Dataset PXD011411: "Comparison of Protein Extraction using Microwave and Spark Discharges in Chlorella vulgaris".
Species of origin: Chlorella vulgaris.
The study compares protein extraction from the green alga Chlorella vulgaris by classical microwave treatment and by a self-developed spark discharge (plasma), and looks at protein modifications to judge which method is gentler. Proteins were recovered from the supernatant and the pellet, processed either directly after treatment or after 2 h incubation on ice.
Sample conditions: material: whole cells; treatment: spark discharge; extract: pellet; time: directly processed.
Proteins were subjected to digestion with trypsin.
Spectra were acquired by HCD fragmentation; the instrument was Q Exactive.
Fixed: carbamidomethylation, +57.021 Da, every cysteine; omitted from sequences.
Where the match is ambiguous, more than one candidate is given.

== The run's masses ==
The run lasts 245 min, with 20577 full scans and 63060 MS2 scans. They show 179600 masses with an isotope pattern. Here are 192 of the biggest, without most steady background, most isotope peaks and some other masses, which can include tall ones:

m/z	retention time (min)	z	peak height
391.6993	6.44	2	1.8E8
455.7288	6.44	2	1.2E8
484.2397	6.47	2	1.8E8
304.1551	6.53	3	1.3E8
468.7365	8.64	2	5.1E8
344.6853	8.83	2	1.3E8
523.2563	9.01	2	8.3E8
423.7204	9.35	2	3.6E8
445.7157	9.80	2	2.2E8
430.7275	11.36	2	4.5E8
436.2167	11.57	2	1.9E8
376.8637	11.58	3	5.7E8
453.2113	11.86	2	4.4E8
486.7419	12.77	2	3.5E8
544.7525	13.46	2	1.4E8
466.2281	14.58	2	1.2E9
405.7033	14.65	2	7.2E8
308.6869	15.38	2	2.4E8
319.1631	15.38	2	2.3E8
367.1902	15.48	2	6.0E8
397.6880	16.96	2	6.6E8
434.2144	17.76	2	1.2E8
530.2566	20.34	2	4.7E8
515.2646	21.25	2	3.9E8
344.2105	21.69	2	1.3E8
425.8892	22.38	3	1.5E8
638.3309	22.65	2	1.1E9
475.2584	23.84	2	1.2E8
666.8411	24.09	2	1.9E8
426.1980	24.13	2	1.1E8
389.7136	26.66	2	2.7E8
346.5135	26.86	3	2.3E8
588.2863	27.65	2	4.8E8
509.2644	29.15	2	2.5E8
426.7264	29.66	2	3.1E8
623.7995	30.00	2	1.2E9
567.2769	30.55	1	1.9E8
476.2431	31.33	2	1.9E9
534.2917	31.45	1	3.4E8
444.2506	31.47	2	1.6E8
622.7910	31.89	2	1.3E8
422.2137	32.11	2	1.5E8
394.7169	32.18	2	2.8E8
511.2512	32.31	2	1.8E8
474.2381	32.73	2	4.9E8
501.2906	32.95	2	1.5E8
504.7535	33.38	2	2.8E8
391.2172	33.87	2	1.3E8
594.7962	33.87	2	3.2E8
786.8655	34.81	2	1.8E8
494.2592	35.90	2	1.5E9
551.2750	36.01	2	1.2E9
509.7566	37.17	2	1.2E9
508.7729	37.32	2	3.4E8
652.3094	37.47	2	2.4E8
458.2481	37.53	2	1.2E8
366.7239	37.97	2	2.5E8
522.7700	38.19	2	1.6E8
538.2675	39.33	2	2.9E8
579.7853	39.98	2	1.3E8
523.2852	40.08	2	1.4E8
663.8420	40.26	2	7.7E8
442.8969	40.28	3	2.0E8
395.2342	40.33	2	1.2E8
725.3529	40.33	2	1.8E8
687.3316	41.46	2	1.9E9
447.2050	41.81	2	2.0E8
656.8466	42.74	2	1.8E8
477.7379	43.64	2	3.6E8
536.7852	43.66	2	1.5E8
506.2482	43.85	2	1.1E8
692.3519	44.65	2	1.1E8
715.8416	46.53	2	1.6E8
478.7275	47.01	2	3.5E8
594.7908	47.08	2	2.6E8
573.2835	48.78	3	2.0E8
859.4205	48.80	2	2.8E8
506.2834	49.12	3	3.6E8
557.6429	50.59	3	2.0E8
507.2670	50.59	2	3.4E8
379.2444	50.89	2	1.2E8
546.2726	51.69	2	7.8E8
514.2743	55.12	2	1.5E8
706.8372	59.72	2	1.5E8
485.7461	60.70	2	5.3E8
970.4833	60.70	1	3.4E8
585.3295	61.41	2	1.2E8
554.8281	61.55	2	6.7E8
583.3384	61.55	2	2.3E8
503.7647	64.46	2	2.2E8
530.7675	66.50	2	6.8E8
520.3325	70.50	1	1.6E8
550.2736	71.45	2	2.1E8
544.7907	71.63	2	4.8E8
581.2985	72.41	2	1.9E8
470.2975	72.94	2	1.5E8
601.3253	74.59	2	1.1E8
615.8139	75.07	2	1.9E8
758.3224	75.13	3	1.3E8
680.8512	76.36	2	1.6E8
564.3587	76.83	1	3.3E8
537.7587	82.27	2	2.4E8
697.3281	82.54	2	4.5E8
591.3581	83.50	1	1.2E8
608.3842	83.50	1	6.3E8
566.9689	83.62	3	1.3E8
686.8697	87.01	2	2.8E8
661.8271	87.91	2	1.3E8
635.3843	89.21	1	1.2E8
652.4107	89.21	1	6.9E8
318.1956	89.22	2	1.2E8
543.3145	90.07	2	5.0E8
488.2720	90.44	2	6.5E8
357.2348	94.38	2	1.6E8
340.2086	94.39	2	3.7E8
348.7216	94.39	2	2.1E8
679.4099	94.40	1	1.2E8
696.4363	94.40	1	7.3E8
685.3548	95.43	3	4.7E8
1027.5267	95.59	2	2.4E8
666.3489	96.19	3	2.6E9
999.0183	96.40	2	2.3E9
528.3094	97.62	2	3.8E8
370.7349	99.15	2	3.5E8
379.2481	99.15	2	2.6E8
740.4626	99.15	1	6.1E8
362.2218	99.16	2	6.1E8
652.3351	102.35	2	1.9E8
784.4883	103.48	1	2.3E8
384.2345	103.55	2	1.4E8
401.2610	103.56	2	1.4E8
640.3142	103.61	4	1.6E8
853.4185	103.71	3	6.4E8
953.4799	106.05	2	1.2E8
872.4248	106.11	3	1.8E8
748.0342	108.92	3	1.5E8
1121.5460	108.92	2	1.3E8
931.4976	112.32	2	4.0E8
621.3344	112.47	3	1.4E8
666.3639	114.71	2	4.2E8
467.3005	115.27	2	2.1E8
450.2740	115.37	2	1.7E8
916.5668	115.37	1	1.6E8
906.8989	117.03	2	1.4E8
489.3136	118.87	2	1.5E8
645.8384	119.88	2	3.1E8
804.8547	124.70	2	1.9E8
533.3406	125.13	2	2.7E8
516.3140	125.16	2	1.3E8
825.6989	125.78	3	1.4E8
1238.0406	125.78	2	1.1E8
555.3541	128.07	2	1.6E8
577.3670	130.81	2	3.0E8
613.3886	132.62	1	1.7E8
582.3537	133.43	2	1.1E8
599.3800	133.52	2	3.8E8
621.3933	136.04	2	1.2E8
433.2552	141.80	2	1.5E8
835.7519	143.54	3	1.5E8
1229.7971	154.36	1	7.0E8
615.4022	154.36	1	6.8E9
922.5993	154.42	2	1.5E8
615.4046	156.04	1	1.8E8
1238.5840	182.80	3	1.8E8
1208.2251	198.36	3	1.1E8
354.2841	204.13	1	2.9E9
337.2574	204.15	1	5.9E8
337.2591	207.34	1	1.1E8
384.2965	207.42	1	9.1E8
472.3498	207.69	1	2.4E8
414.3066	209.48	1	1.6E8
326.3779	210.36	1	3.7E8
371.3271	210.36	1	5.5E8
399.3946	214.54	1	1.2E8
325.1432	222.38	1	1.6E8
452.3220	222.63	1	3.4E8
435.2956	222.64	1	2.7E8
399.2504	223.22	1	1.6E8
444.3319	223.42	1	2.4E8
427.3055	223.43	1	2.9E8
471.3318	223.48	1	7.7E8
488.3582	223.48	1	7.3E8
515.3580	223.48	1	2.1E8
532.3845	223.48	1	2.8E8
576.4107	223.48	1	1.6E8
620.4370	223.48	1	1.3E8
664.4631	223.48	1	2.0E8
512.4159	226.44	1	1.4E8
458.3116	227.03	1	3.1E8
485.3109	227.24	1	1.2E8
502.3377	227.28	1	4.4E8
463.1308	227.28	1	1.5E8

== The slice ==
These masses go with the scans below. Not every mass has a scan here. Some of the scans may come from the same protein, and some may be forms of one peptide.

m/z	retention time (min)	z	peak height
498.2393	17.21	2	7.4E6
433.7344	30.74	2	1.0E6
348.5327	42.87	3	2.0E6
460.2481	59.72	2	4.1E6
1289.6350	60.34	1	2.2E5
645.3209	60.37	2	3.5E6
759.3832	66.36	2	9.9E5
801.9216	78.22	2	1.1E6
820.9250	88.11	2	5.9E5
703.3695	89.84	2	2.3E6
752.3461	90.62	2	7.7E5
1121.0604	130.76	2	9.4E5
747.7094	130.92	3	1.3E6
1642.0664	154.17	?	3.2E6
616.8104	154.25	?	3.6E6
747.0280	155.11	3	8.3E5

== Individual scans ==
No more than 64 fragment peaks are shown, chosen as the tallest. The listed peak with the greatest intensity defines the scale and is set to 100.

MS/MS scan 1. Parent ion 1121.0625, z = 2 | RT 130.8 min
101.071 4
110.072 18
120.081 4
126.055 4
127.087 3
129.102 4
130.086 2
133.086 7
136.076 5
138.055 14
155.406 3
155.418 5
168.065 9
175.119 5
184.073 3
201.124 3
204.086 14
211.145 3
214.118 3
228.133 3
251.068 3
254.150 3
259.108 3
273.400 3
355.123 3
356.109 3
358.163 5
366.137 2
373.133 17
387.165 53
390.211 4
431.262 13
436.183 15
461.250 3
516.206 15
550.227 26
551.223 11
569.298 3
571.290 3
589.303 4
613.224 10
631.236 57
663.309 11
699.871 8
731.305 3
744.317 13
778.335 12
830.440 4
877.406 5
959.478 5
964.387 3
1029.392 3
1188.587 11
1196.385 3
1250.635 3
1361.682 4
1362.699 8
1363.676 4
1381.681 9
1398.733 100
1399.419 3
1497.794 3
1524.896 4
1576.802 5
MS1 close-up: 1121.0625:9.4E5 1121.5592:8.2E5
Putative IDs:
1) (-17.03)-QFQEDLVPLTQEQIQASQR (0.99)
Matched peaks:
101.071 4 imm. Q
110.072 18 ?
120.081 4 imm. F
126.055 4 ?
127.087 3 ?
129.102 4 ?
130.086 2 ?
133.086 7 ?
136.076 5 ?
138.055 14 ?
155.406 3 ?
155.418 5 ?
168.065 9 ?
175.119 5 y1
184.073 3 ?
201.124 3 ?
204.086 14 ?
211.145 3 int. PL
214.118 3 ?
228.133 3 ?
251.068 3 ?
254.150 3 ?
259.108 3 b2
273.400 3 ?
355.123 3 int. QED-H2O
356.109 3 ?
358.163 5 ?
366.137 2 ?
373.133 17 int. QED
387.165 53 b3
390.211 4 y3
431.262 13 ?
436.183 15 ?
461.250 3 y4
516.206 15 b4
550.227 26 ?
551.223 11 ?
569.298 3 ?
571.290 3 y5-H2O
589.303 4 y5
613.224 10 b5-H2O
631.236 57 b5
663.309 11 ?
699.871 8 y12++
731.305 3 ?
744.317 13 b6
778.335 12 ?
830.440 4 y7
877.406 5 ?
959.478 5 y8
964.387 3 ?
1029.392 3 ?
1188.587 11 y10
1196.385 3 ?
1250.635 3 ?
1361.682 4 ?
1362.699 8 ?
1363.676 4 ?
1381.681 9 y12-NH3
1398.733 100 y12
1399.419 3 ?
1497.794 3 y13
1524.896 4 ?
1576.802 5 ?

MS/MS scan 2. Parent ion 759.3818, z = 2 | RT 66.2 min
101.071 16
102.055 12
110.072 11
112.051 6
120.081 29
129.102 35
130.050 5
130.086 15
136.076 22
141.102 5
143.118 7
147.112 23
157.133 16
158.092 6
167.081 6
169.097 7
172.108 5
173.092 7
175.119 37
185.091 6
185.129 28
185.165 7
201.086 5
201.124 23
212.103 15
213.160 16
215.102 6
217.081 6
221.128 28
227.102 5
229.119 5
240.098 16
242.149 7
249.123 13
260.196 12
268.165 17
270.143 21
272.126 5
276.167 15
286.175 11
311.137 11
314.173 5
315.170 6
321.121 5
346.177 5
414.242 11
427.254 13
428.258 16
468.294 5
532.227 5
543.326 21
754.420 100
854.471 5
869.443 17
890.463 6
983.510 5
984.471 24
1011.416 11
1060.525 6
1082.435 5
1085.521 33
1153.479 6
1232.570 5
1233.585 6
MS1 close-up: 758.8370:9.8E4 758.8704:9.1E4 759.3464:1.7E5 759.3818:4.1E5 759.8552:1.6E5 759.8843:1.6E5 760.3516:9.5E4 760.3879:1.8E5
Putative IDs:
1) LATFTDDPNPAVTR (0.99)
Matched peaks:
101.071 16 ?
102.055 12 ?
110.072 11 ?
112.051 6 ?
120.081 29 imm. F
129.102 35 ?
130.050 5 ?
130.086 15 ?
136.076 22 ?
141.102 5 int. PA-CO
143.118 7 ?
147.112 23 ?
157.133 16 a2
158.092 6 y1-NH3
167.081 6 ?
169.097 7 int. PA
172.108 5 ?
173.092 7 int. AT
175.119 37 y1
185.091 6 ?
185.129 28 b2
185.165 7 ?
201.086 5 ?
201.124 23 int. VT
212.103 15 int. PN
213.160 16 ?
215.102 6 ?
217.081 6 int. TD
221.128 28 int. TF-CO
227.102 5 ?
229.119 5 ?
240.098 16 ?
242.149 7 ?
249.123 13 int. TF
260.196 12 ?
268.165 17 b3-H2O
270.143 21 ?
272.126 5 ?
276.167 15 y2
286.175 11 b3
311.137 11 ?
314.173 5 ?
315.170 6 ?
321.121 5 ?
346.177 5 ?
414.242 11 ?
427.254 13 ?
428.258 16 y4-H2O
468.294 5 ?
532.227 5 ?
543.326 21 y5
754.420 100 y7
854.471 5 ?
869.443 17 y8
890.463 6 ?
983.510 5 ?
984.471 24 y9
1011.416 11 ?
1060.525 6 ?
1082.435 5 ?
1085.521 33 y10
1153.479 6 ?
1232.570 5 ?
1233.585 6 ?

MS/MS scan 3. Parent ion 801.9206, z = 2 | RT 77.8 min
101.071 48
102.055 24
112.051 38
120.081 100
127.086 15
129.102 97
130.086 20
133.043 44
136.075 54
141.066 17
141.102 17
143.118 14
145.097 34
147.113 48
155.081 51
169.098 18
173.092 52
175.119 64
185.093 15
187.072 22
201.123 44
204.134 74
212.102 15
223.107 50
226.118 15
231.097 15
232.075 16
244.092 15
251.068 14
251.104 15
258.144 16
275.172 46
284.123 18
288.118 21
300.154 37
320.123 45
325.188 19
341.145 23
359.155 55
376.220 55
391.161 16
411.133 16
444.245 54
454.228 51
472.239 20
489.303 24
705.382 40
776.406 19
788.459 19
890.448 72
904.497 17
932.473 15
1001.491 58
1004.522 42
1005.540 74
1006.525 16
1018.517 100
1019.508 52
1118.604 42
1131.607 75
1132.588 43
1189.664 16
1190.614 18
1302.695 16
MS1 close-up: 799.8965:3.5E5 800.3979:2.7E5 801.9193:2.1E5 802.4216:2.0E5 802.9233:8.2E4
Putative IDs:
1) ATEGLIQNASELTAGK (0.99)
Matched peaks:
101.071 48 imm. Q
102.055 24 imm. E
112.051 38 ?
120.081 100 ?
127.086 15 ?
129.102 97 y1-H2O
130.086 20 y1-NH3
133.043 44 ?
136.075 54 ?
141.066 17 ?
141.102 17 ?
143.118 14 ?
145.097 34 a2
147.113 48 y1
155.081 51 b2-H2O
169.098 18 ?
173.092 52 b2
175.119 64 ?
185.093 15 ?
187.072 22 int. EG
201.123 44 ?
204.134 74 y2
212.102 15 ?
223.107 50 ?
226.118 15 ?
231.097 15 int. TE
232.075 16 ?
244.092 15 ?
251.068 14 ?
251.104 15 ?
258.144 16 y3-NH3
275.172 46 y3
284.123 18 b3-H2O
288.118 21 int. TEG
300.154 37 int. EGL
320.123 45 ?
325.188 19 ?
341.145 23 b4-H2O
359.155 55 b4
376.220 55 y4
391.161 16 ?
411.133 16 ?
444.245 54 a5
454.228 51 b5-H2O
472.239 20 b5
489.303 24 y5
705.382 40 y7
776.406 19 y8
788.459 19 ?
890.448 72 y9
904.497 17 ?
932.473 15 ?
1001.491 58 y10-NH3
1004.522 42 ?
1005.540 74 ?
1006.525 16 ?
1018.517 100 y10
1019.508 52 ?
1118.604 42 ?
1131.607 75 y11
1132.588 43 ?
1189.664 16 ?
1190.614 18 ?
1302.695 16 ?

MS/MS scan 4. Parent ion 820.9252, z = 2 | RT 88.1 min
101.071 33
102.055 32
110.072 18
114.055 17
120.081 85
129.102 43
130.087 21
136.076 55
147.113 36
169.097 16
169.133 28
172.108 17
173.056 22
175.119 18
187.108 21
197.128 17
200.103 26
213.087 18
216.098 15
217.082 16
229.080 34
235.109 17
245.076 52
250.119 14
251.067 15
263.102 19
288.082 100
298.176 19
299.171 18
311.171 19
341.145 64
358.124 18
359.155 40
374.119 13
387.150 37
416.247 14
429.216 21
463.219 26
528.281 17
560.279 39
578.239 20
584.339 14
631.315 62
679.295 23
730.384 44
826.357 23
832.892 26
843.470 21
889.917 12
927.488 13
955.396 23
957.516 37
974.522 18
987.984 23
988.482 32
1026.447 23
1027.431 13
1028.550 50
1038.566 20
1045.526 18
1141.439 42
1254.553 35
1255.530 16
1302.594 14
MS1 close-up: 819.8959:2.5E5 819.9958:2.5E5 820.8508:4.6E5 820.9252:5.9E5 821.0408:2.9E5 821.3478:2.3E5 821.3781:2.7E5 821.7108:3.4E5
Putative IDs:
1) ASPDQLANLVAGPSGSR at M+1 (0.90)
Matched peaks:
101.071 33 imm. Q
102.055 32 ?
110.072 18 ?
114.055 17 ?
120.081 85 ?
129.102 43 ?
130.087 21 ?
136.076 55 ?
147.113 36 ?
169.097 16 ?
169.133 28 ?
172.108 17 ?
173.056 22 ?
175.119 18 y1
187.108 21 ?
197.128 17 ?
200.103 26 ?
213.087 18 ?
216.098 15 ?
217.082 16 ?
229.080 34 ?
235.109 17 ?
245.076 52 ?
250.119 14 ?
251.067 15 ?
263.102 19 ?
288.082 100 ?
298.176 19 ?
299.171 18 ?
311.171 19 ?
341.145 64 ?
358.124 18 ?
359.155 40 ?
374.119 13 ?
387.150 37 ?
416.247 14 ?
429.216 21 ?
463.219 26 ?
528.281 17 ?
560.279 39 y6
578.239 20 ?
584.339 14 ?
631.315 62 y7
679.295 23 ?
730.384 44 y8
826.357 23 ?
832.892 26 ?
843.470 21 y9
889.917 12 ?
927.488 13 ?
955.396 23 ?
957.516 37 y10
974.522 18 ?
987.984 23 ?
988.482 32 ?
1026.447 23 ?
1027.431 13 ?
1028.550 50 y11
1038.566 20 ?
1045.526 18 ?
1141.439 42 ?
1254.553 35 ?
1255.530 16 ?
1302.594 14 ?

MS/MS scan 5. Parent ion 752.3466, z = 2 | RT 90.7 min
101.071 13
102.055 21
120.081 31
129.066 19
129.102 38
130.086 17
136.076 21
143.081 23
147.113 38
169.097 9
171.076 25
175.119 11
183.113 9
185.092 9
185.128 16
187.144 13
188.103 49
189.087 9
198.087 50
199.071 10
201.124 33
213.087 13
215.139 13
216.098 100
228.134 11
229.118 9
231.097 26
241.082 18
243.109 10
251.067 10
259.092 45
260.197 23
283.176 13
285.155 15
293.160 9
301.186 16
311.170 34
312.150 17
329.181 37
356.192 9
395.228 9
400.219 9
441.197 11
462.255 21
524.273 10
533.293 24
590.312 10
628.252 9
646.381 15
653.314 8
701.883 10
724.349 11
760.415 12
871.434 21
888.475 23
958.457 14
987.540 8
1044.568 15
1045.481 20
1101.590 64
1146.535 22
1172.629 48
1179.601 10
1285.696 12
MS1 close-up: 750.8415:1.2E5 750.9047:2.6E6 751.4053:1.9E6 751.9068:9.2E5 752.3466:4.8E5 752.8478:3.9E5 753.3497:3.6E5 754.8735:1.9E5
Putative IDs:
1) EEVTSSFAEEFTK (0.99)
Matched peaks:
101.071 13 ?
102.055 21 a1
120.081 31 imm. F
129.066 19 ?
129.102 38 y1-H2O
130.086 17 y1-NH3
136.076 21 ?
143.081 23 ?
147.113 38 y1
169.097 9 ?
171.076 25 ?
175.119 11 ?
183.113 9 ?
185.092 9 ?
185.128 16 ?
187.144 13 ?
188.103 49 ?
189.087 9 ?
198.087 50 ?
199.071 10 ?
201.124 33 ?
213.087 13 ?
215.139 13 ?
216.098 100 ?
228.134 11 ?
229.118 9 ?
231.097 26 a2
241.082 18 b2-H2O
243.109 10 ?
251.067 10 ?
259.092 45 b2
260.197 23 ?
283.176 13 ?
285.155 15 ?
293.160 9 ?
301.186 16 ?
311.170 34 ?
312.150 17 ?
329.181 37 ?
356.192 9 ?
395.228 9 y3
400.219 9 ?
441.197 11 b4-H2O
462.255 21 ?
524.273 10 y4
533.293 24 ?
590.312 10 ?
628.252 9 ?
646.381 15 ?
653.314 8 y5
701.883 10 ?
724.349 11 y6
760.415 12 ?
871.434 21 y7
888.475 23 ?
958.457 14 y8
987.540 8 ?
1044.568 15 ?
1045.481 20 y9
1101.590 64 ?
1146.535 22 y10
1172.629 48 ?
1179.601 10 ?
1285.696 12 ?
Looks chimeric with: NTLAGGVQNLASDLK (2+), giving 216.098 b2; 260.197 y2; 329.181 b3; 400.219 b4; 462.255 y4; 533.293 y5; 646.381 y6; 760.415 y7; 888.475 y8; 1044.568 y10; 1101.590 y11; 1172.629 y12

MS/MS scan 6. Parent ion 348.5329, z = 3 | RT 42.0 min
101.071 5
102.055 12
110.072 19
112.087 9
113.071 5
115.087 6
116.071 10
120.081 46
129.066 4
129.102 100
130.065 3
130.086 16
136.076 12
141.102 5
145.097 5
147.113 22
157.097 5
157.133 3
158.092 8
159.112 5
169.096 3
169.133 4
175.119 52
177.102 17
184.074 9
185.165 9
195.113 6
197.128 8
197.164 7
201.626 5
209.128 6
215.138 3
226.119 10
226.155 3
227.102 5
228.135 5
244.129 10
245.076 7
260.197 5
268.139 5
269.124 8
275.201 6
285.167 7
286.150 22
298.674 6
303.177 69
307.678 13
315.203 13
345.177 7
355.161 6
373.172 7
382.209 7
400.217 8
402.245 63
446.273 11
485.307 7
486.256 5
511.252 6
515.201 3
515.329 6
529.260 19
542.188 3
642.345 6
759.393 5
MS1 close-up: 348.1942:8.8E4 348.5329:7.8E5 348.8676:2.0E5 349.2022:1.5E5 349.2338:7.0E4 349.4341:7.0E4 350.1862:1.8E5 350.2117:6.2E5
Putative IDs:
1) GVKDELVQR (0.99)
Matched peaks:
101.071 5 imm. Q
102.055 12 imm. E
110.072 19 ?
112.087 9 imm. R-NH3
113.071 5 ?
115.087 6 ?
116.071 10 ?
120.081 46 ?
129.066 4 ?
129.102 100 a2
130.065 3 ?
130.086 16 ?
136.076 12 ?
141.102 5 ?
145.097 5 ?
147.113 22 ?
157.097 5 b2
157.133 3 ?
158.092 8 y1-NH3
159.112 5 ?
169.096 3 ?
169.133 4 ?
175.119 52 y1
177.102 17 ?
184.074 9 ?
185.165 9 ?
195.113 6 ?
197.128 8 ?
197.164 7 ?
201.626 5 y3++
209.128 6 ?
215.138 3 ?
226.119 10 ?
226.155 3 ?
227.102 5 ?
228.135 5 int. VQ
244.129 10 int. KD
245.076 7 int. DE
260.197 5 ?
268.139 5 ?
269.124 8 ?
275.201 6 ?
285.167 7 y2-H2O
286.150 22 y2-NH3
298.674 6 ?
303.177 69 y2
307.678 13 ?
315.203 13 ?
345.177 7 ?
355.161 6 int. KDE-H2O
373.172 7 int. KDE
382.209 7 b4-H2O
400.217 8 b4
402.245 63 y3
446.273 11 ?
485.307 7 ?
486.256 5 int. KDEL
511.252 6 b5-H2O
515.201 3 ?
515.329 6 y4
529.260 19 b5
542.188 3 ?
642.345 6 b6
759.393 5 y6

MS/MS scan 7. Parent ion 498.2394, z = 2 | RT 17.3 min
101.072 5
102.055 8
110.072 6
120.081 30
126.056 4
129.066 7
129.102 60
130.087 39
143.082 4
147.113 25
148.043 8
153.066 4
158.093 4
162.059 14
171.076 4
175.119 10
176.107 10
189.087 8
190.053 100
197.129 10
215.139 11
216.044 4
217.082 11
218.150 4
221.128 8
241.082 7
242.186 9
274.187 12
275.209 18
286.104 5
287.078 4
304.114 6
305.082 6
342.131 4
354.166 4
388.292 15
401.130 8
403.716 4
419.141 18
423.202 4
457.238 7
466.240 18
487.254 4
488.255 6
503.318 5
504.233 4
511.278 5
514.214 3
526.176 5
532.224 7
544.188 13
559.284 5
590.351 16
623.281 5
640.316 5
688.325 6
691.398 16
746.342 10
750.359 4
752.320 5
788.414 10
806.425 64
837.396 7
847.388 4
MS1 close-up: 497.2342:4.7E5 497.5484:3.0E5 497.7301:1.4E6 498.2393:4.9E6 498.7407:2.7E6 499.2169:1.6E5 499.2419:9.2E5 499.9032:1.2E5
Putative IDs:
1) (+42.01)-M(+15.99)DTSDLKK (0.99)
Matched peaks:
101.072 5 ?
102.055 8 ?
110.072 6 ?
120.081 30 ?
126.056 4 ?
129.066 7 ?
129.102 60 y1-H2O
130.087 39 y1-NH3
143.082 4 ?
147.113 25 y1
148.043 8 ?
153.066 4 ?
158.093 4 ?
162.059 14 a1
171.076 4 int. TS-H2O
175.119 10 ?
176.107 10 ?
189.087 8 int. TS
190.053 100 b1
197.129 10 ?
215.139 11 ?
216.044 4 ?
217.082 11 int. DT
218.150 4 ?
221.128 8 ?
241.082 7 b2-CH4SO
242.186 9 int. LK
274.187 12 ?
275.209 18 y2
286.104 5 int. DTS-H2O
287.078 4 ?
304.114 6 int. DTS
305.082 6 b2
342.131 4 b3-CH4SO
354.166 4 ?
388.292 15 y3
401.130 8 ?
403.716 4 y7++
419.141 18 int. DTSD
423.202 4 ?
457.238 7 ?
466.240 18 parent-CH4SO++
487.254 4 ?
488.255 6 ?
503.318 5 y4
504.233 4 ?
511.278 5 ?
514.214 3 ?
526.176 5 ?
532.224 7 ?
544.188 13 b5-CH4SO
559.284 5 ?
590.351 16 y5
623.281 5 ?
640.316 5 ?
688.325 6 ?
691.398 16 y6
746.342 10 ?
750.359 4 ?
752.320 5 ?
788.414 10 y7-H2O
806.425 64 y7
837.396 7 ?
847.388 4 ?

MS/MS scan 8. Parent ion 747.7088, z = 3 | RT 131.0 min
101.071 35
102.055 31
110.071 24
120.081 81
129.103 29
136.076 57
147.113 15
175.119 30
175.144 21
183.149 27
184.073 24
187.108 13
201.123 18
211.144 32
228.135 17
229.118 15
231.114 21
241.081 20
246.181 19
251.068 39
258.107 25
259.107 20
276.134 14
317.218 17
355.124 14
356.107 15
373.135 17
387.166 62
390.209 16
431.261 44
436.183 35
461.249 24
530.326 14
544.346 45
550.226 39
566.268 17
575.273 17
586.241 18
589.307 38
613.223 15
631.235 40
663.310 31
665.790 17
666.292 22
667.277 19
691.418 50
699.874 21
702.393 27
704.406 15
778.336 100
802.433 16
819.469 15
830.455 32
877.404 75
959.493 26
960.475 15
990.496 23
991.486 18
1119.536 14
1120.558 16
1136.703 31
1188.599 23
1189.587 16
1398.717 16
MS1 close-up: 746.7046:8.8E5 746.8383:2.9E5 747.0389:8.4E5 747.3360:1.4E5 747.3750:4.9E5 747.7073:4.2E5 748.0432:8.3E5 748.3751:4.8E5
The same neutral mass as scan 1, at another charge and at about the same time. Shared peaks include that scan's y3, y4, y5, y7, y8, y10, y12 and y12++.
Putative IDs:
1) (-17.03)-QFQEDLVPLTQEQIQASQR (0.99)
Matched peaks:
101.071 35 imm. Q
102.055 31 imm. E
110.071 24 ?
120.081 81 imm. F
129.103 29 ?
136.076 57 ?
147.113 15 ?
175.119 30 y1
175.144 21 ?
183.149 27 ?
184.073 24 ?
187.108 13 ?
201.123 18 ?
211.144 32 ?
228.135 17 ?
229.118 15 ?
231.114 21 a2
241.081 20 ?
246.181 19 ?
251.068 39 ?
258.107 25 ?
259.107 20 b2
276.134 14 ?
317.218 17 ?
355.124 14 int. QED-H2O
356.107 15 ?
373.135 17 int. QED
387.166 62 b3
390.209 16 y3
431.261 44 ?
436.183 35 ?
461.249 24 y4
530.326 14 ?
544.346 45 ?
550.226 39 ?
566.268 17 ?
575.273 17 ?
586.241 18 ?
589.307 38 y5
613.223 15 b5-H2O
631.235 40 b5
663.310 31 ?
665.790 17 ?
666.292 22 ?
667.277 19 ?
691.418 50 ?
699.874 21 y12++
702.393 27 y6
704.406 15 ?
778.336 100 ?
802.433 16 ?
819.469 15 ?
830.455 32 y7
877.404 75 ?
959.493 26 y8
960.475 15 ?
990.496 23 ?
991.486 18 ?
1119.536 14 ?
1120.558 16 ?
1136.703 31 ?
1188.599 23 y10
1189.587 16 ?
1398.717 16 y12

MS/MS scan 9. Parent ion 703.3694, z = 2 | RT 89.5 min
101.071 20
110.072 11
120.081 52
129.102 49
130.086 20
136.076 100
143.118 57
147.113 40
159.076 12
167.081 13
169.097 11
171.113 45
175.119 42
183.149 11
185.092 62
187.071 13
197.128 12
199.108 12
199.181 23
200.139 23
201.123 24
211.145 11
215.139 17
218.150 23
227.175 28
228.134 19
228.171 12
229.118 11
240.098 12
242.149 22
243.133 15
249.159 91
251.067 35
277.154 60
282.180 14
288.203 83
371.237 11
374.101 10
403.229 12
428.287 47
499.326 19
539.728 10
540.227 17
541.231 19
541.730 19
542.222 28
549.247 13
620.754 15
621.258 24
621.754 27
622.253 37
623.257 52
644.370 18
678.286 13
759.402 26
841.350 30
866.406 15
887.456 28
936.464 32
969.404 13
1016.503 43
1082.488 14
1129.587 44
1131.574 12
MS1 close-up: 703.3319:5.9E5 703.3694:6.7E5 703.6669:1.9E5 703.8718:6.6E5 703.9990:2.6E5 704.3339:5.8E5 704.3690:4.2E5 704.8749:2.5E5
Putative IDs:
1) LYLEQDQLDIR (0.99)
Matched peaks:
101.071 20 imm. Q
110.072 11 ?
120.081 52 ?
129.102 49 ?
130.086 20 ?
136.076 100 imm. Y
143.118 57 ?
147.113 40 ?
159.076 12 ?
167.081 13 ?
169.097 11 ?
171.113 45 ?
175.119 42 y1
183.149 11 ?
185.092 62 ?
187.071 13 ?
197.128 12 ?
199.108 12 ?
199.181 23 ?
200.139 23 ?
201.123 24 ?
211.145 11 ?
215.139 17 ?
218.150 23 ?
227.175 28 ?
228.134 19 ?
228.171 12 ?
229.118 11 ?
240.098 12 ?
242.149 22 ?
243.133 15 ?
249.159 91 a2
251.067 35 ?
277.154 60 b2
282.180 14 ?
288.203 83 y2
371.237 11 ?
374.101 10 ?
403.229 12 y3
428.287 47 ?
499.326 19 ?
539.728 10 ?
540.227 17 ?
541.231 19 ?
541.730 19 ?
542.222 28 ?
549.247 13 ?
620.754 15 ?
621.258 24 ?
621.754 27 ?
622.253 37 ?
623.257 52 ?
644.370 18 y5
678.286 13 ?
759.402 26 y6
841.350 30 ?
866.406 15 ?
887.456 28 y7
936.464 32 ?
969.404 13 ?
1016.503 43 y8
1082.488 14 ?
1129.587 44 y9
1131.574 12 ?

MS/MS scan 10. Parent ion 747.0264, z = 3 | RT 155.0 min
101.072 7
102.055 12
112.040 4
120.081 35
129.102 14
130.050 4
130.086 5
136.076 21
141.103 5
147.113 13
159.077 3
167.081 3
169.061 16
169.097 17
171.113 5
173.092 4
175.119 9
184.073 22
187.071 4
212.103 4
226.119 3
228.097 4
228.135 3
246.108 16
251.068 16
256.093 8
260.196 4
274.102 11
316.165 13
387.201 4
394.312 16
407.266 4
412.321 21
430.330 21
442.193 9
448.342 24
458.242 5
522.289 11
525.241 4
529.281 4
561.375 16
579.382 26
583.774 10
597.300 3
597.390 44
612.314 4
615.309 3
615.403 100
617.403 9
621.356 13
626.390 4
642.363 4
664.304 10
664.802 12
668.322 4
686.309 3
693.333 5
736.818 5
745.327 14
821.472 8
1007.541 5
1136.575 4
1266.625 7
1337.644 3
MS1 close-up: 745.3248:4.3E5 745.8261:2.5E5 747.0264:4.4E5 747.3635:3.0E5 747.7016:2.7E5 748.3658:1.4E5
Putative IDs:
1) (+42.01)-SGSPAFAAATAEEDASLVDFIK (0.99)
Matched peaks:
101.072 7 ?
102.055 12 a1
112.040 4 ?
120.081 35 imm. F
129.102 14 y1-H2O
130.050 4 b1
130.086 5 y1-NH3
136.076 21 ?
141.103 5 ?
147.113 13 y1
159.077 3 a2
167.081 3 ?
169.061 16 b2-H2O
169.097 17 ?
171.113 5 ?
173.092 4 ?
175.119 9 ?
184.073 22 ?
187.071 4 b2
212.103 4 ?
226.119 3 ?
228.097 4 ?
228.135 3 ?
246.108 16 a3
251.068 16 ?
256.093 8 b3-H2O
260.196 4 y2
274.102 11 b3
316.165 13 int. PAF
387.201 4 int. PAFA
394.312 16 ?
407.266 4 y3
412.321 21 ?
430.330 21 ?
442.193 9 b5
448.342 24 ?
458.242 5 int. PAFAA
522.289 11 y4
525.241 4 ?
529.281 4 ?
561.375 16 ?
579.382 26 ?
583.774 10 ?
597.300 3 ?
597.390 44 ?
612.314 4 ?
615.309 3 ?
615.403 100 ?
617.403 9 ?
621.356 13 y5
626.390 4 ?
642.363 4 ?
664.304 10 ?
664.802 12 ?
668.322 4 ?
686.309 3 ?
693.333 5 ?
736.818 5 ?
745.327 14 ?
821.472 8 y7
1007.541 5 y9
1136.575 4 y10
1266.625 7 ?
1337.644 3 ?

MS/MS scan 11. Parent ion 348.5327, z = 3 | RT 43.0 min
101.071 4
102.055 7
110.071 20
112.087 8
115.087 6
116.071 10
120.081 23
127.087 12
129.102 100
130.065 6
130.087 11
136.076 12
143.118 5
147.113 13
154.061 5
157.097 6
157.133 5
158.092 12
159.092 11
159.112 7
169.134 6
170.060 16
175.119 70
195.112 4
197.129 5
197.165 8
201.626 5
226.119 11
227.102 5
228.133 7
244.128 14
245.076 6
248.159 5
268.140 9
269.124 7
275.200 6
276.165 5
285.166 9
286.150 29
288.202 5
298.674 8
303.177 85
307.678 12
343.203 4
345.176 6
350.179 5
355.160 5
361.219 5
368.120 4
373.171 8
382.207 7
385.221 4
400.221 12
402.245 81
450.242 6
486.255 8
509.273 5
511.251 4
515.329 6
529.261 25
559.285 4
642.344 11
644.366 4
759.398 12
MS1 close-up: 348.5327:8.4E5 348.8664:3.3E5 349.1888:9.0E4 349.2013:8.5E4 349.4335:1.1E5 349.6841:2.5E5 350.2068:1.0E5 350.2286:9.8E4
The same precursor as scan 6. Shared peaks include scan 6's b5, b6, y1, y2, y3, y3++, y4 and y6.
Putative IDs:
1) GVKDELVQR (0.99)
Matched peaks:
101.071 4 imm. Q
102.055 7 imm. E
110.071 20 ?
112.087 8 imm. R-NH3
115.087 6 ?
116.071 10 ?
120.081 23 ?
127.087 12 ?
129.102 100 a2
130.065 6 ?
130.087 11 ?
136.076 12 ?
143.118 5 ?
147.113 13 ?
154.061 5 ?
157.097 6 b2
157.133 5 ?
158.092 12 y1-NH3
159.092 11 ?
159.112 7 ?
169.134 6 ?
170.060 16 ?
175.119 70 y1
195.112 4 ?
197.129 5 ?
197.165 8 ?
201.626 5 y3++
226.119 11 ?
227.102 5 ?
228.133 7 int. VQ
244.128 14 int. KD
245.076 6 int. DE
248.159 5 ?
268.140 9 ?
269.124 7 ?
275.200 6 ?
276.165 5 ?
285.166 9 y2-H2O
286.150 29 y2-NH3
288.202 5 ?
298.674 8 ?
303.177 85 y2
307.678 12 ?
343.203 4 ?
345.176 6 ?
350.179 5 ?
355.160 5 int. KDE-H2O
361.219 5 ?
368.120 4 ?
373.171 8 int. KDE
382.207 7 b4-H2O
385.221 4 y3-NH3
400.221 12 b4
402.245 81 y3
450.242 6 ?
486.255 8 int. KDEL
509.273 5 ?
511.251 4 b5-H2O
515.329 6 y4
529.261 25 b5
559.285 4 ?
642.344 11 b6
644.366 4 y5
759.398 12 y6

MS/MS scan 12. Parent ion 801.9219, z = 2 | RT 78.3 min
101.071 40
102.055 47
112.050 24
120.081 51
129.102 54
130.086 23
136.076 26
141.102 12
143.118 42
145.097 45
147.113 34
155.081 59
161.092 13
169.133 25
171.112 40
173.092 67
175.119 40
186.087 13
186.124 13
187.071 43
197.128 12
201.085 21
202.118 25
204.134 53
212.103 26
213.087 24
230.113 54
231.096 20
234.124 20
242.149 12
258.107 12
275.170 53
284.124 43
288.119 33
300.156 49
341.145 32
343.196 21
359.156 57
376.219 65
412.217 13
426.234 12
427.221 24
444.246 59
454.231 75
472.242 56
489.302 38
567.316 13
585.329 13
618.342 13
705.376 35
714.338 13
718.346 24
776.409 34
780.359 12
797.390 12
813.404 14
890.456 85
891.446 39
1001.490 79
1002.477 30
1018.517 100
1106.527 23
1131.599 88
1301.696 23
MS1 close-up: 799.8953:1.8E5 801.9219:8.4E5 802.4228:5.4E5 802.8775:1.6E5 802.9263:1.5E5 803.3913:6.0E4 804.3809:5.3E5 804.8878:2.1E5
Same precursor as scan 3. Shared peaks include scan 3's y3, y4, y5, y7, y8, y9, y10 and y11.
Putative IDs:
1) ATEGLIQNASELTAGK (0.99)
Matched peaks:
101.071 40 imm. Q
102.055 47 imm. E
112.050 24 ?
120.081 51 ?
129.102 54 y1-H2O
130.086 23 y1-NH3
136.076 26 ?
141.102 12 ?
143.118 42 int. GL-CO
145.097 45 a2
147.113 34 y1
155.081 59 b2-H2O
161.092 13 ?
169.133 25 ?
171.112 40 int. GL
173.092 67 b2
175.119 40 ?
186.087 13 int. NA
186.124 13 y2-H2O
187.071 43 int. EG
197.128 12 ?
201.085 21 ?
202.118 25 ?
204.134 53 y2
212.103 26 int. TAG-H2O
213.087 24 int. TE-H2O
230.113 54 int. TAG
231.096 20 int. TE
234.124 20 ?
242.149 12 int. IQ
258.107 12 ?
275.170 53 y3
284.124 43 b3-H2O
288.119 33 int. TEG
300.156 49 int. EGL
341.145 32 b4-H2O
343.196 21 int. LTAG
359.156 57 b4
376.219 65 y4
412.217 13 ?
426.234 12 ?
427.221 24 ?
444.246 59 a5
454.231 75 b5-H2O
472.242 56 b5
489.302 38 y5
567.316 13 b6-H2O
585.329 13 b6
618.342 13 y6
705.376 35 y7
714.338 13 ?
718.346 24 ?
776.409 34 y8
780.359 12 ?
797.390 12 ?
813.404 14 ?
890.456 85 y9
891.446 39 ?
1001.490 79 y10-NH3
1002.477 30 ?
1018.517 100 y10
1106.527 23 ?
1131.599 88 y11
1301.696 23 y13

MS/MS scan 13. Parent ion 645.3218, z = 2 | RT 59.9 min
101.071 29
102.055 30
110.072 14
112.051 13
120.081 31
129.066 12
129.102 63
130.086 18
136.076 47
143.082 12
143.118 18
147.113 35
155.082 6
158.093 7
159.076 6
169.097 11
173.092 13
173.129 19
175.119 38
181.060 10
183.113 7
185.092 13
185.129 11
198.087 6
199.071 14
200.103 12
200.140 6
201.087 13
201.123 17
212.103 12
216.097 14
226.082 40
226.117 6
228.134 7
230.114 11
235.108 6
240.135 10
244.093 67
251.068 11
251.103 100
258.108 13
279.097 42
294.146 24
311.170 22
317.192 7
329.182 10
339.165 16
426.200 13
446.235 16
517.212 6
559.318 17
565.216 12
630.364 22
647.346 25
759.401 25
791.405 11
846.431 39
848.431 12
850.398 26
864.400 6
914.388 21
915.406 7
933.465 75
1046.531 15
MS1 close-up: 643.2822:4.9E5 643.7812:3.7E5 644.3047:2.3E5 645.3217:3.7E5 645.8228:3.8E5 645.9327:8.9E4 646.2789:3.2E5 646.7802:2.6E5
Putative IDs:
1) ENISSEALEAAR (0.99)
Matched peaks:
101.071 29 ?
102.055 30 a1
110.072 14 ?
112.051 13 ?
120.081 31 ?
129.066 12 ?
129.102 63 ?
130.086 18 ?
136.076 47 ?
143.082 12 ?
143.118 18 ?
147.113 35 ?
155.082 6 ?
158.093 7 y1-NH3
159.076 6 ?
169.097 11 ?
173.092 13 ?
173.129 19 ?
175.119 38 y1
181.060 10 ?
183.113 7 ?
185.092 13 ?
185.129 11 ?
198.087 6 ?
199.071 14 ?
200.103 12 ?
200.140 6 ?
201.087 13 ?
201.123 17 ?
212.103 12 ?
216.097 14 a2
226.082 40 b2-H2O
226.117 6 ?
228.134 7 ?
230.114 11 ?
235.108 6 ?
240.135 10 ?
244.093 67 b2
251.068 11 ?
251.103 100 ?
258.108 13 ?
279.097 42 ?
294.146 24 ?
311.170 22 ?
317.192 7 y3
329.182 10 a3
339.165 16 b3-H2O
426.200 13 b4-H2O
446.235 16 y4
517.212 6 ?
559.318 17 y5
565.216 12 ?
630.364 22 y6
647.346 25 ?
759.401 25 y7
791.405 11 ?
846.431 39 y8
848.431 12 ?
850.398 26 ?
864.400 6 ?
914.388 21 ?
915.406 7 ?
933.465 75 y9
1046.531 15 ?

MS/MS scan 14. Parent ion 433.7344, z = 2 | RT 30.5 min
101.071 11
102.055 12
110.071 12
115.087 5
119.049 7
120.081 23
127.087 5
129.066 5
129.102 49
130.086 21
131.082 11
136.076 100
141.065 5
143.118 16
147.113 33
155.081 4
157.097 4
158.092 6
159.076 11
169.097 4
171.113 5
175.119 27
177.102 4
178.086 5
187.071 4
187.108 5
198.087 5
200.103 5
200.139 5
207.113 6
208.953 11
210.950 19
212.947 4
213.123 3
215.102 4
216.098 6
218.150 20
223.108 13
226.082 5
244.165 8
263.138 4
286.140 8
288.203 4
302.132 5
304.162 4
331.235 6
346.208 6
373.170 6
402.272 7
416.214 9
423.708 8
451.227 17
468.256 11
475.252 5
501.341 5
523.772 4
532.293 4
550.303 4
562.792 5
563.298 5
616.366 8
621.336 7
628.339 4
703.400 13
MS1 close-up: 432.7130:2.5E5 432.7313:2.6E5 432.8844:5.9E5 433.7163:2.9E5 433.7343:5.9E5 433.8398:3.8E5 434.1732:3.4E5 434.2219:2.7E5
Putative IDs:
1) YSDVALAK (0.99)
Matched peaks:
101.071 11 ?
102.055 12 ?
110.071 12 ?
115.087 5 ?
119.049 7 ?
120.081 23 ?
127.087 5 ?
129.066 5 ?
129.102 49 y1-H2O
130.086 21 y1-NH3
131.082 11 ?
136.076 100 imm. Y
141.065 5 ?
143.118 16 ?
147.113 33 y1
155.081 4 ?
157.097 4 ?
158.092 6 ?
159.076 11 ?
169.097 4 ?
171.113 5 ?
175.119 27 ?
177.102 4 ?
178.086 5 ?
187.071 4 ?
187.108 5 ?
198.087 5 ?
200.103 5 ?
200.139 5 y2-H2O
207.113 6 ?
208.953 11 ?
210.950 19 ?
212.947 4 ?
213.123 3 ?
215.102 4 ?
216.098 6 ?
218.150 20 y2
223.108 13 a2
226.082 5 ?
244.165 8 ?
263.138 4 ?
286.140 8 int. DVA
288.203 4 ?
302.132 5 ?
304.162 4 ?
331.235 6 y3
346.208 6 ?
373.170 6 int. SDVA
402.272 7 y4
416.214 9 ?
423.708 8 ?
451.227 17 ?
468.256 11 ?
475.252 5 ?
501.341 5 y5
523.772 4 ?
532.293 4 ?
550.303 4 ?
562.792 5 ?
563.298 5 ?
616.366 8 y6
621.336 7 ?
628.339 4 ?
703.400 13 y7

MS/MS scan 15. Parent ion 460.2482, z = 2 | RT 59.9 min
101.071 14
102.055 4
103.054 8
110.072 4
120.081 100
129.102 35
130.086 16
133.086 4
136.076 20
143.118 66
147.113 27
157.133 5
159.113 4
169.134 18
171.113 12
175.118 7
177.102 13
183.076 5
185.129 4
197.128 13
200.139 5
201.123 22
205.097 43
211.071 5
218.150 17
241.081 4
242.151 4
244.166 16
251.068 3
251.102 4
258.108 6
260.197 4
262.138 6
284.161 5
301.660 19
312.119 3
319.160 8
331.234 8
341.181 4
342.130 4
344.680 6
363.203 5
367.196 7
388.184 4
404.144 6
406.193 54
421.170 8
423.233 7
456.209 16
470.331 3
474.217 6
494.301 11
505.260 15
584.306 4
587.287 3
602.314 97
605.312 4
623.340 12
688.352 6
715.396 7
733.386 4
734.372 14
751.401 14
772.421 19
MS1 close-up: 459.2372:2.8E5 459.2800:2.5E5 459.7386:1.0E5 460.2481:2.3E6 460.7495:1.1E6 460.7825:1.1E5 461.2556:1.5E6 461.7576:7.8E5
Putative IDs:
1) FGLPVSGDK (0.99)
Matched peaks:
101.071 14 ?
102.055 4 ?
103.054 8 ?
110.072 4 ?
120.081 100 imm. F
129.102 35 y1-H2O
130.086 16 y1-NH3
133.086 4 ?
136.076 20 ?
143.118 66 int. GL-CO
147.113 27 y1
157.133 5 ?
159.113 4 ?
169.134 18 int. PV-CO
171.113 12 int. GL
175.118 7 ?
177.102 13 a2
183.076 5 ?
185.129 4 ?
197.128 13 int. PV
200.139 5 ?
201.123 22 ?
205.097 43 b2
211.071 5 ?
218.150 17 ?
241.081 4 ?
242.151 4 ?
244.166 16 ?
251.068 3 ?
251.102 4 ?
258.108 6 ?
260.197 4 ?
262.138 6 y2
284.161 5 int. PVS
301.660 19 y6++
312.119 3 ?
319.160 8 y3
331.234 8 ?
341.181 4 int. PVSG
342.130 4 ?
344.680 6 ?
363.203 5 ?
367.196 7 ?
388.184 4 y4-H2O
404.144 6 ?
406.193 54 y4
421.170 8 ?
423.233 7 ?
456.209 16 int. PVSGD
470.331 3 ?
474.217 6 ?
494.301 11 ?
505.260 15 y5
584.306 4 y6-H2O
587.287 3 ?
602.314 97 y6
605.312 4 ?
623.340 12 ?
688.352 6 ?
715.396 7 y7
733.386 4 ?
734.372 14 ?
751.401 14 ?
772.421 19 y8

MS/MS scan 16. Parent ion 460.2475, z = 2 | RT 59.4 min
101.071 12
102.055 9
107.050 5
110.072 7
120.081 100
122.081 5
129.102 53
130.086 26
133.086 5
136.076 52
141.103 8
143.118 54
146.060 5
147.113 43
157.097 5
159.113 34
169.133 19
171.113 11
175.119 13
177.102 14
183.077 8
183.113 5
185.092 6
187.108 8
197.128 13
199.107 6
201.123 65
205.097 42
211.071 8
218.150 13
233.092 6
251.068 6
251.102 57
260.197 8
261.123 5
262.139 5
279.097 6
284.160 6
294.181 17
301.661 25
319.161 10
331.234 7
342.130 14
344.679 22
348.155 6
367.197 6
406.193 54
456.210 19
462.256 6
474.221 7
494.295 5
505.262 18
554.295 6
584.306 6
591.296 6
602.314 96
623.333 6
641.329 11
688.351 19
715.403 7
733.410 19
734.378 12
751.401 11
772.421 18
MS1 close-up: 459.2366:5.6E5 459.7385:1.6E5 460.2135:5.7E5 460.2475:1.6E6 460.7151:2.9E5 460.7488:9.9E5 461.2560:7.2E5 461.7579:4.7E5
Same precursor as scan 15. Recurring here: scan 15's y2, y3, y4, y5, y6, y6++, y7 and y8.
Putative IDs:
1) FGLPVSGDK (0.99)
Matched peaks:
101.071 12 ?
102.055 9 ?
107.050 5 ?
110.072 7 ?
120.081 100 imm. F
122.081 5 ?
129.102 53 y1-H2O
130.086 26 y1-NH3
133.086 5 ?
136.076 52 ?
141.103 8 ?
143.118 54 ?
146.060 5 ?
147.113 43 y1
157.097 5 ?
159.113 34 ?
169.133 19 ?
171.113 11 ?
175.119 13 ?
177.102 14 a2
183.077 8 ?
183.113 5 ?
185.092 6 ?
187.108 8 ?
197.128 13 ?
199.107 6 ?
201.123 65 ?
205.097 42 b2
211.071 8 ?
218.150 13 ?
233.092 6 ?
251.068 6 ?
251.102 57 ?
260.197 8 ?
261.123 5 ?
262.139 5 y2
279.097 6 ?
284.160 6 int. PVS
294.181 17 ?
301.661 25 y6++
319.161 10 y3
331.234 7 ?
342.130 14 ?
344.679 22 ?
348.155 6 ?
367.197 6 ?
406.193 54 y4
456.210 19 int. PVSGD
462.256 6 ?
474.221 7 ?
494.295 5 ?
505.262 18 y5
554.295 6 ?
584.306 6 y6-H2O
591.296 6 ?
602.314 96 y6
623.333 6 ?
641.329 11 ?
688.351 19 ?
715.403 7 y7
733.410 19 ?
734.378 12 ?
751.401 11 ?
772.421 18 y8

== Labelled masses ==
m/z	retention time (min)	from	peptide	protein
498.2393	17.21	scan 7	(+42.01)-M(+15.99)DTSDLKK	SAP domain-containing protein (A0A9D4TPL9)
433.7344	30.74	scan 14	YSDVALAK	Uncharacterized protein (A0A9D4TJE9)
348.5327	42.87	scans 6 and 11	GVKDELVQR	SAP domain-containing protein (A0A9D4TPL9)
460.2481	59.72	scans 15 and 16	FGLPVSGDK	SAP domain-containing protein (A0A9D4TPL9)
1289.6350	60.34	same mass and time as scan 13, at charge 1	ENISSEALEAAR	Ribosomal protein L10e/L16 domain-containing protein (A0A9D4TTP7)
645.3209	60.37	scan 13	ENISSEALEAAR	Ribosomal protein L10e/L16 domain-containing protein (A0A9D4TTP7)
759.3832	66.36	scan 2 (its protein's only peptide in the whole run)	LATFTDDPNPAVTR	Peptidase M20 dimerisation domain-containing protein (A0A9D4TFL3) (rests on one peptide)
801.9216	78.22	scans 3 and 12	ATEGLIQNASELTAGK	Stage V sporulation protein S (A0A9D4TFE0)
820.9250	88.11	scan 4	ASPDQLANLVAGPSGSR at M+1	Uncharacterized protein (A0A9D4TJE9)
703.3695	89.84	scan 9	LYLEQDQLDIR	Stage V sporulation protein S (A0A9D4TFE0)
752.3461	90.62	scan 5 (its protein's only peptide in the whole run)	EEVTSSFAEEFTK	acetylornithine transaminase (A0A9D4TEY4) (rests on one peptide)
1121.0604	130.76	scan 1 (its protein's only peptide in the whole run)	(-17.03)-QFQEDLVPLTQEQIQASQR	Uncharacterized protein (A0A9D4TZP2) (rests on one peptide)
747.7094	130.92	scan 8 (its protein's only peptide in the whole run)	(-17.03)-QFQEDLVPLTQEQIQASQR	Uncharacterized protein (A0A9D4TZP2) (rests on one peptide)
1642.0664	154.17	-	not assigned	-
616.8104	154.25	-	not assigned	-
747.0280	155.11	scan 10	(+42.01)-SGSPAFAAATAEEDASLVDFIK	Stage V sporulation protein S (A0A9D4TFE0)

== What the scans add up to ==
- Scans 3, 9, 10 and 12: 3 peptides of Stage V sporulation protein S (D9Q98_009583, A0A9D4TFE0). These scans cover residues 2-23, 104-119 and 162-172 of its 204 residues.
- Scans 4 and 14: 2 peptides of Uncharacterized protein (D9Q98_006990, A0A9D4TJE9). These scans cover residues 45-61 and 181-188 of its 246 residues.
- Scans 6, 7, 11, 15 and 16: 3 peptides of SAP domain-containing protein (D9Q98_005009, A0A9D4TPL9). These scans cover residues 1-8, 27-35 and 136-144 of its 262 residues.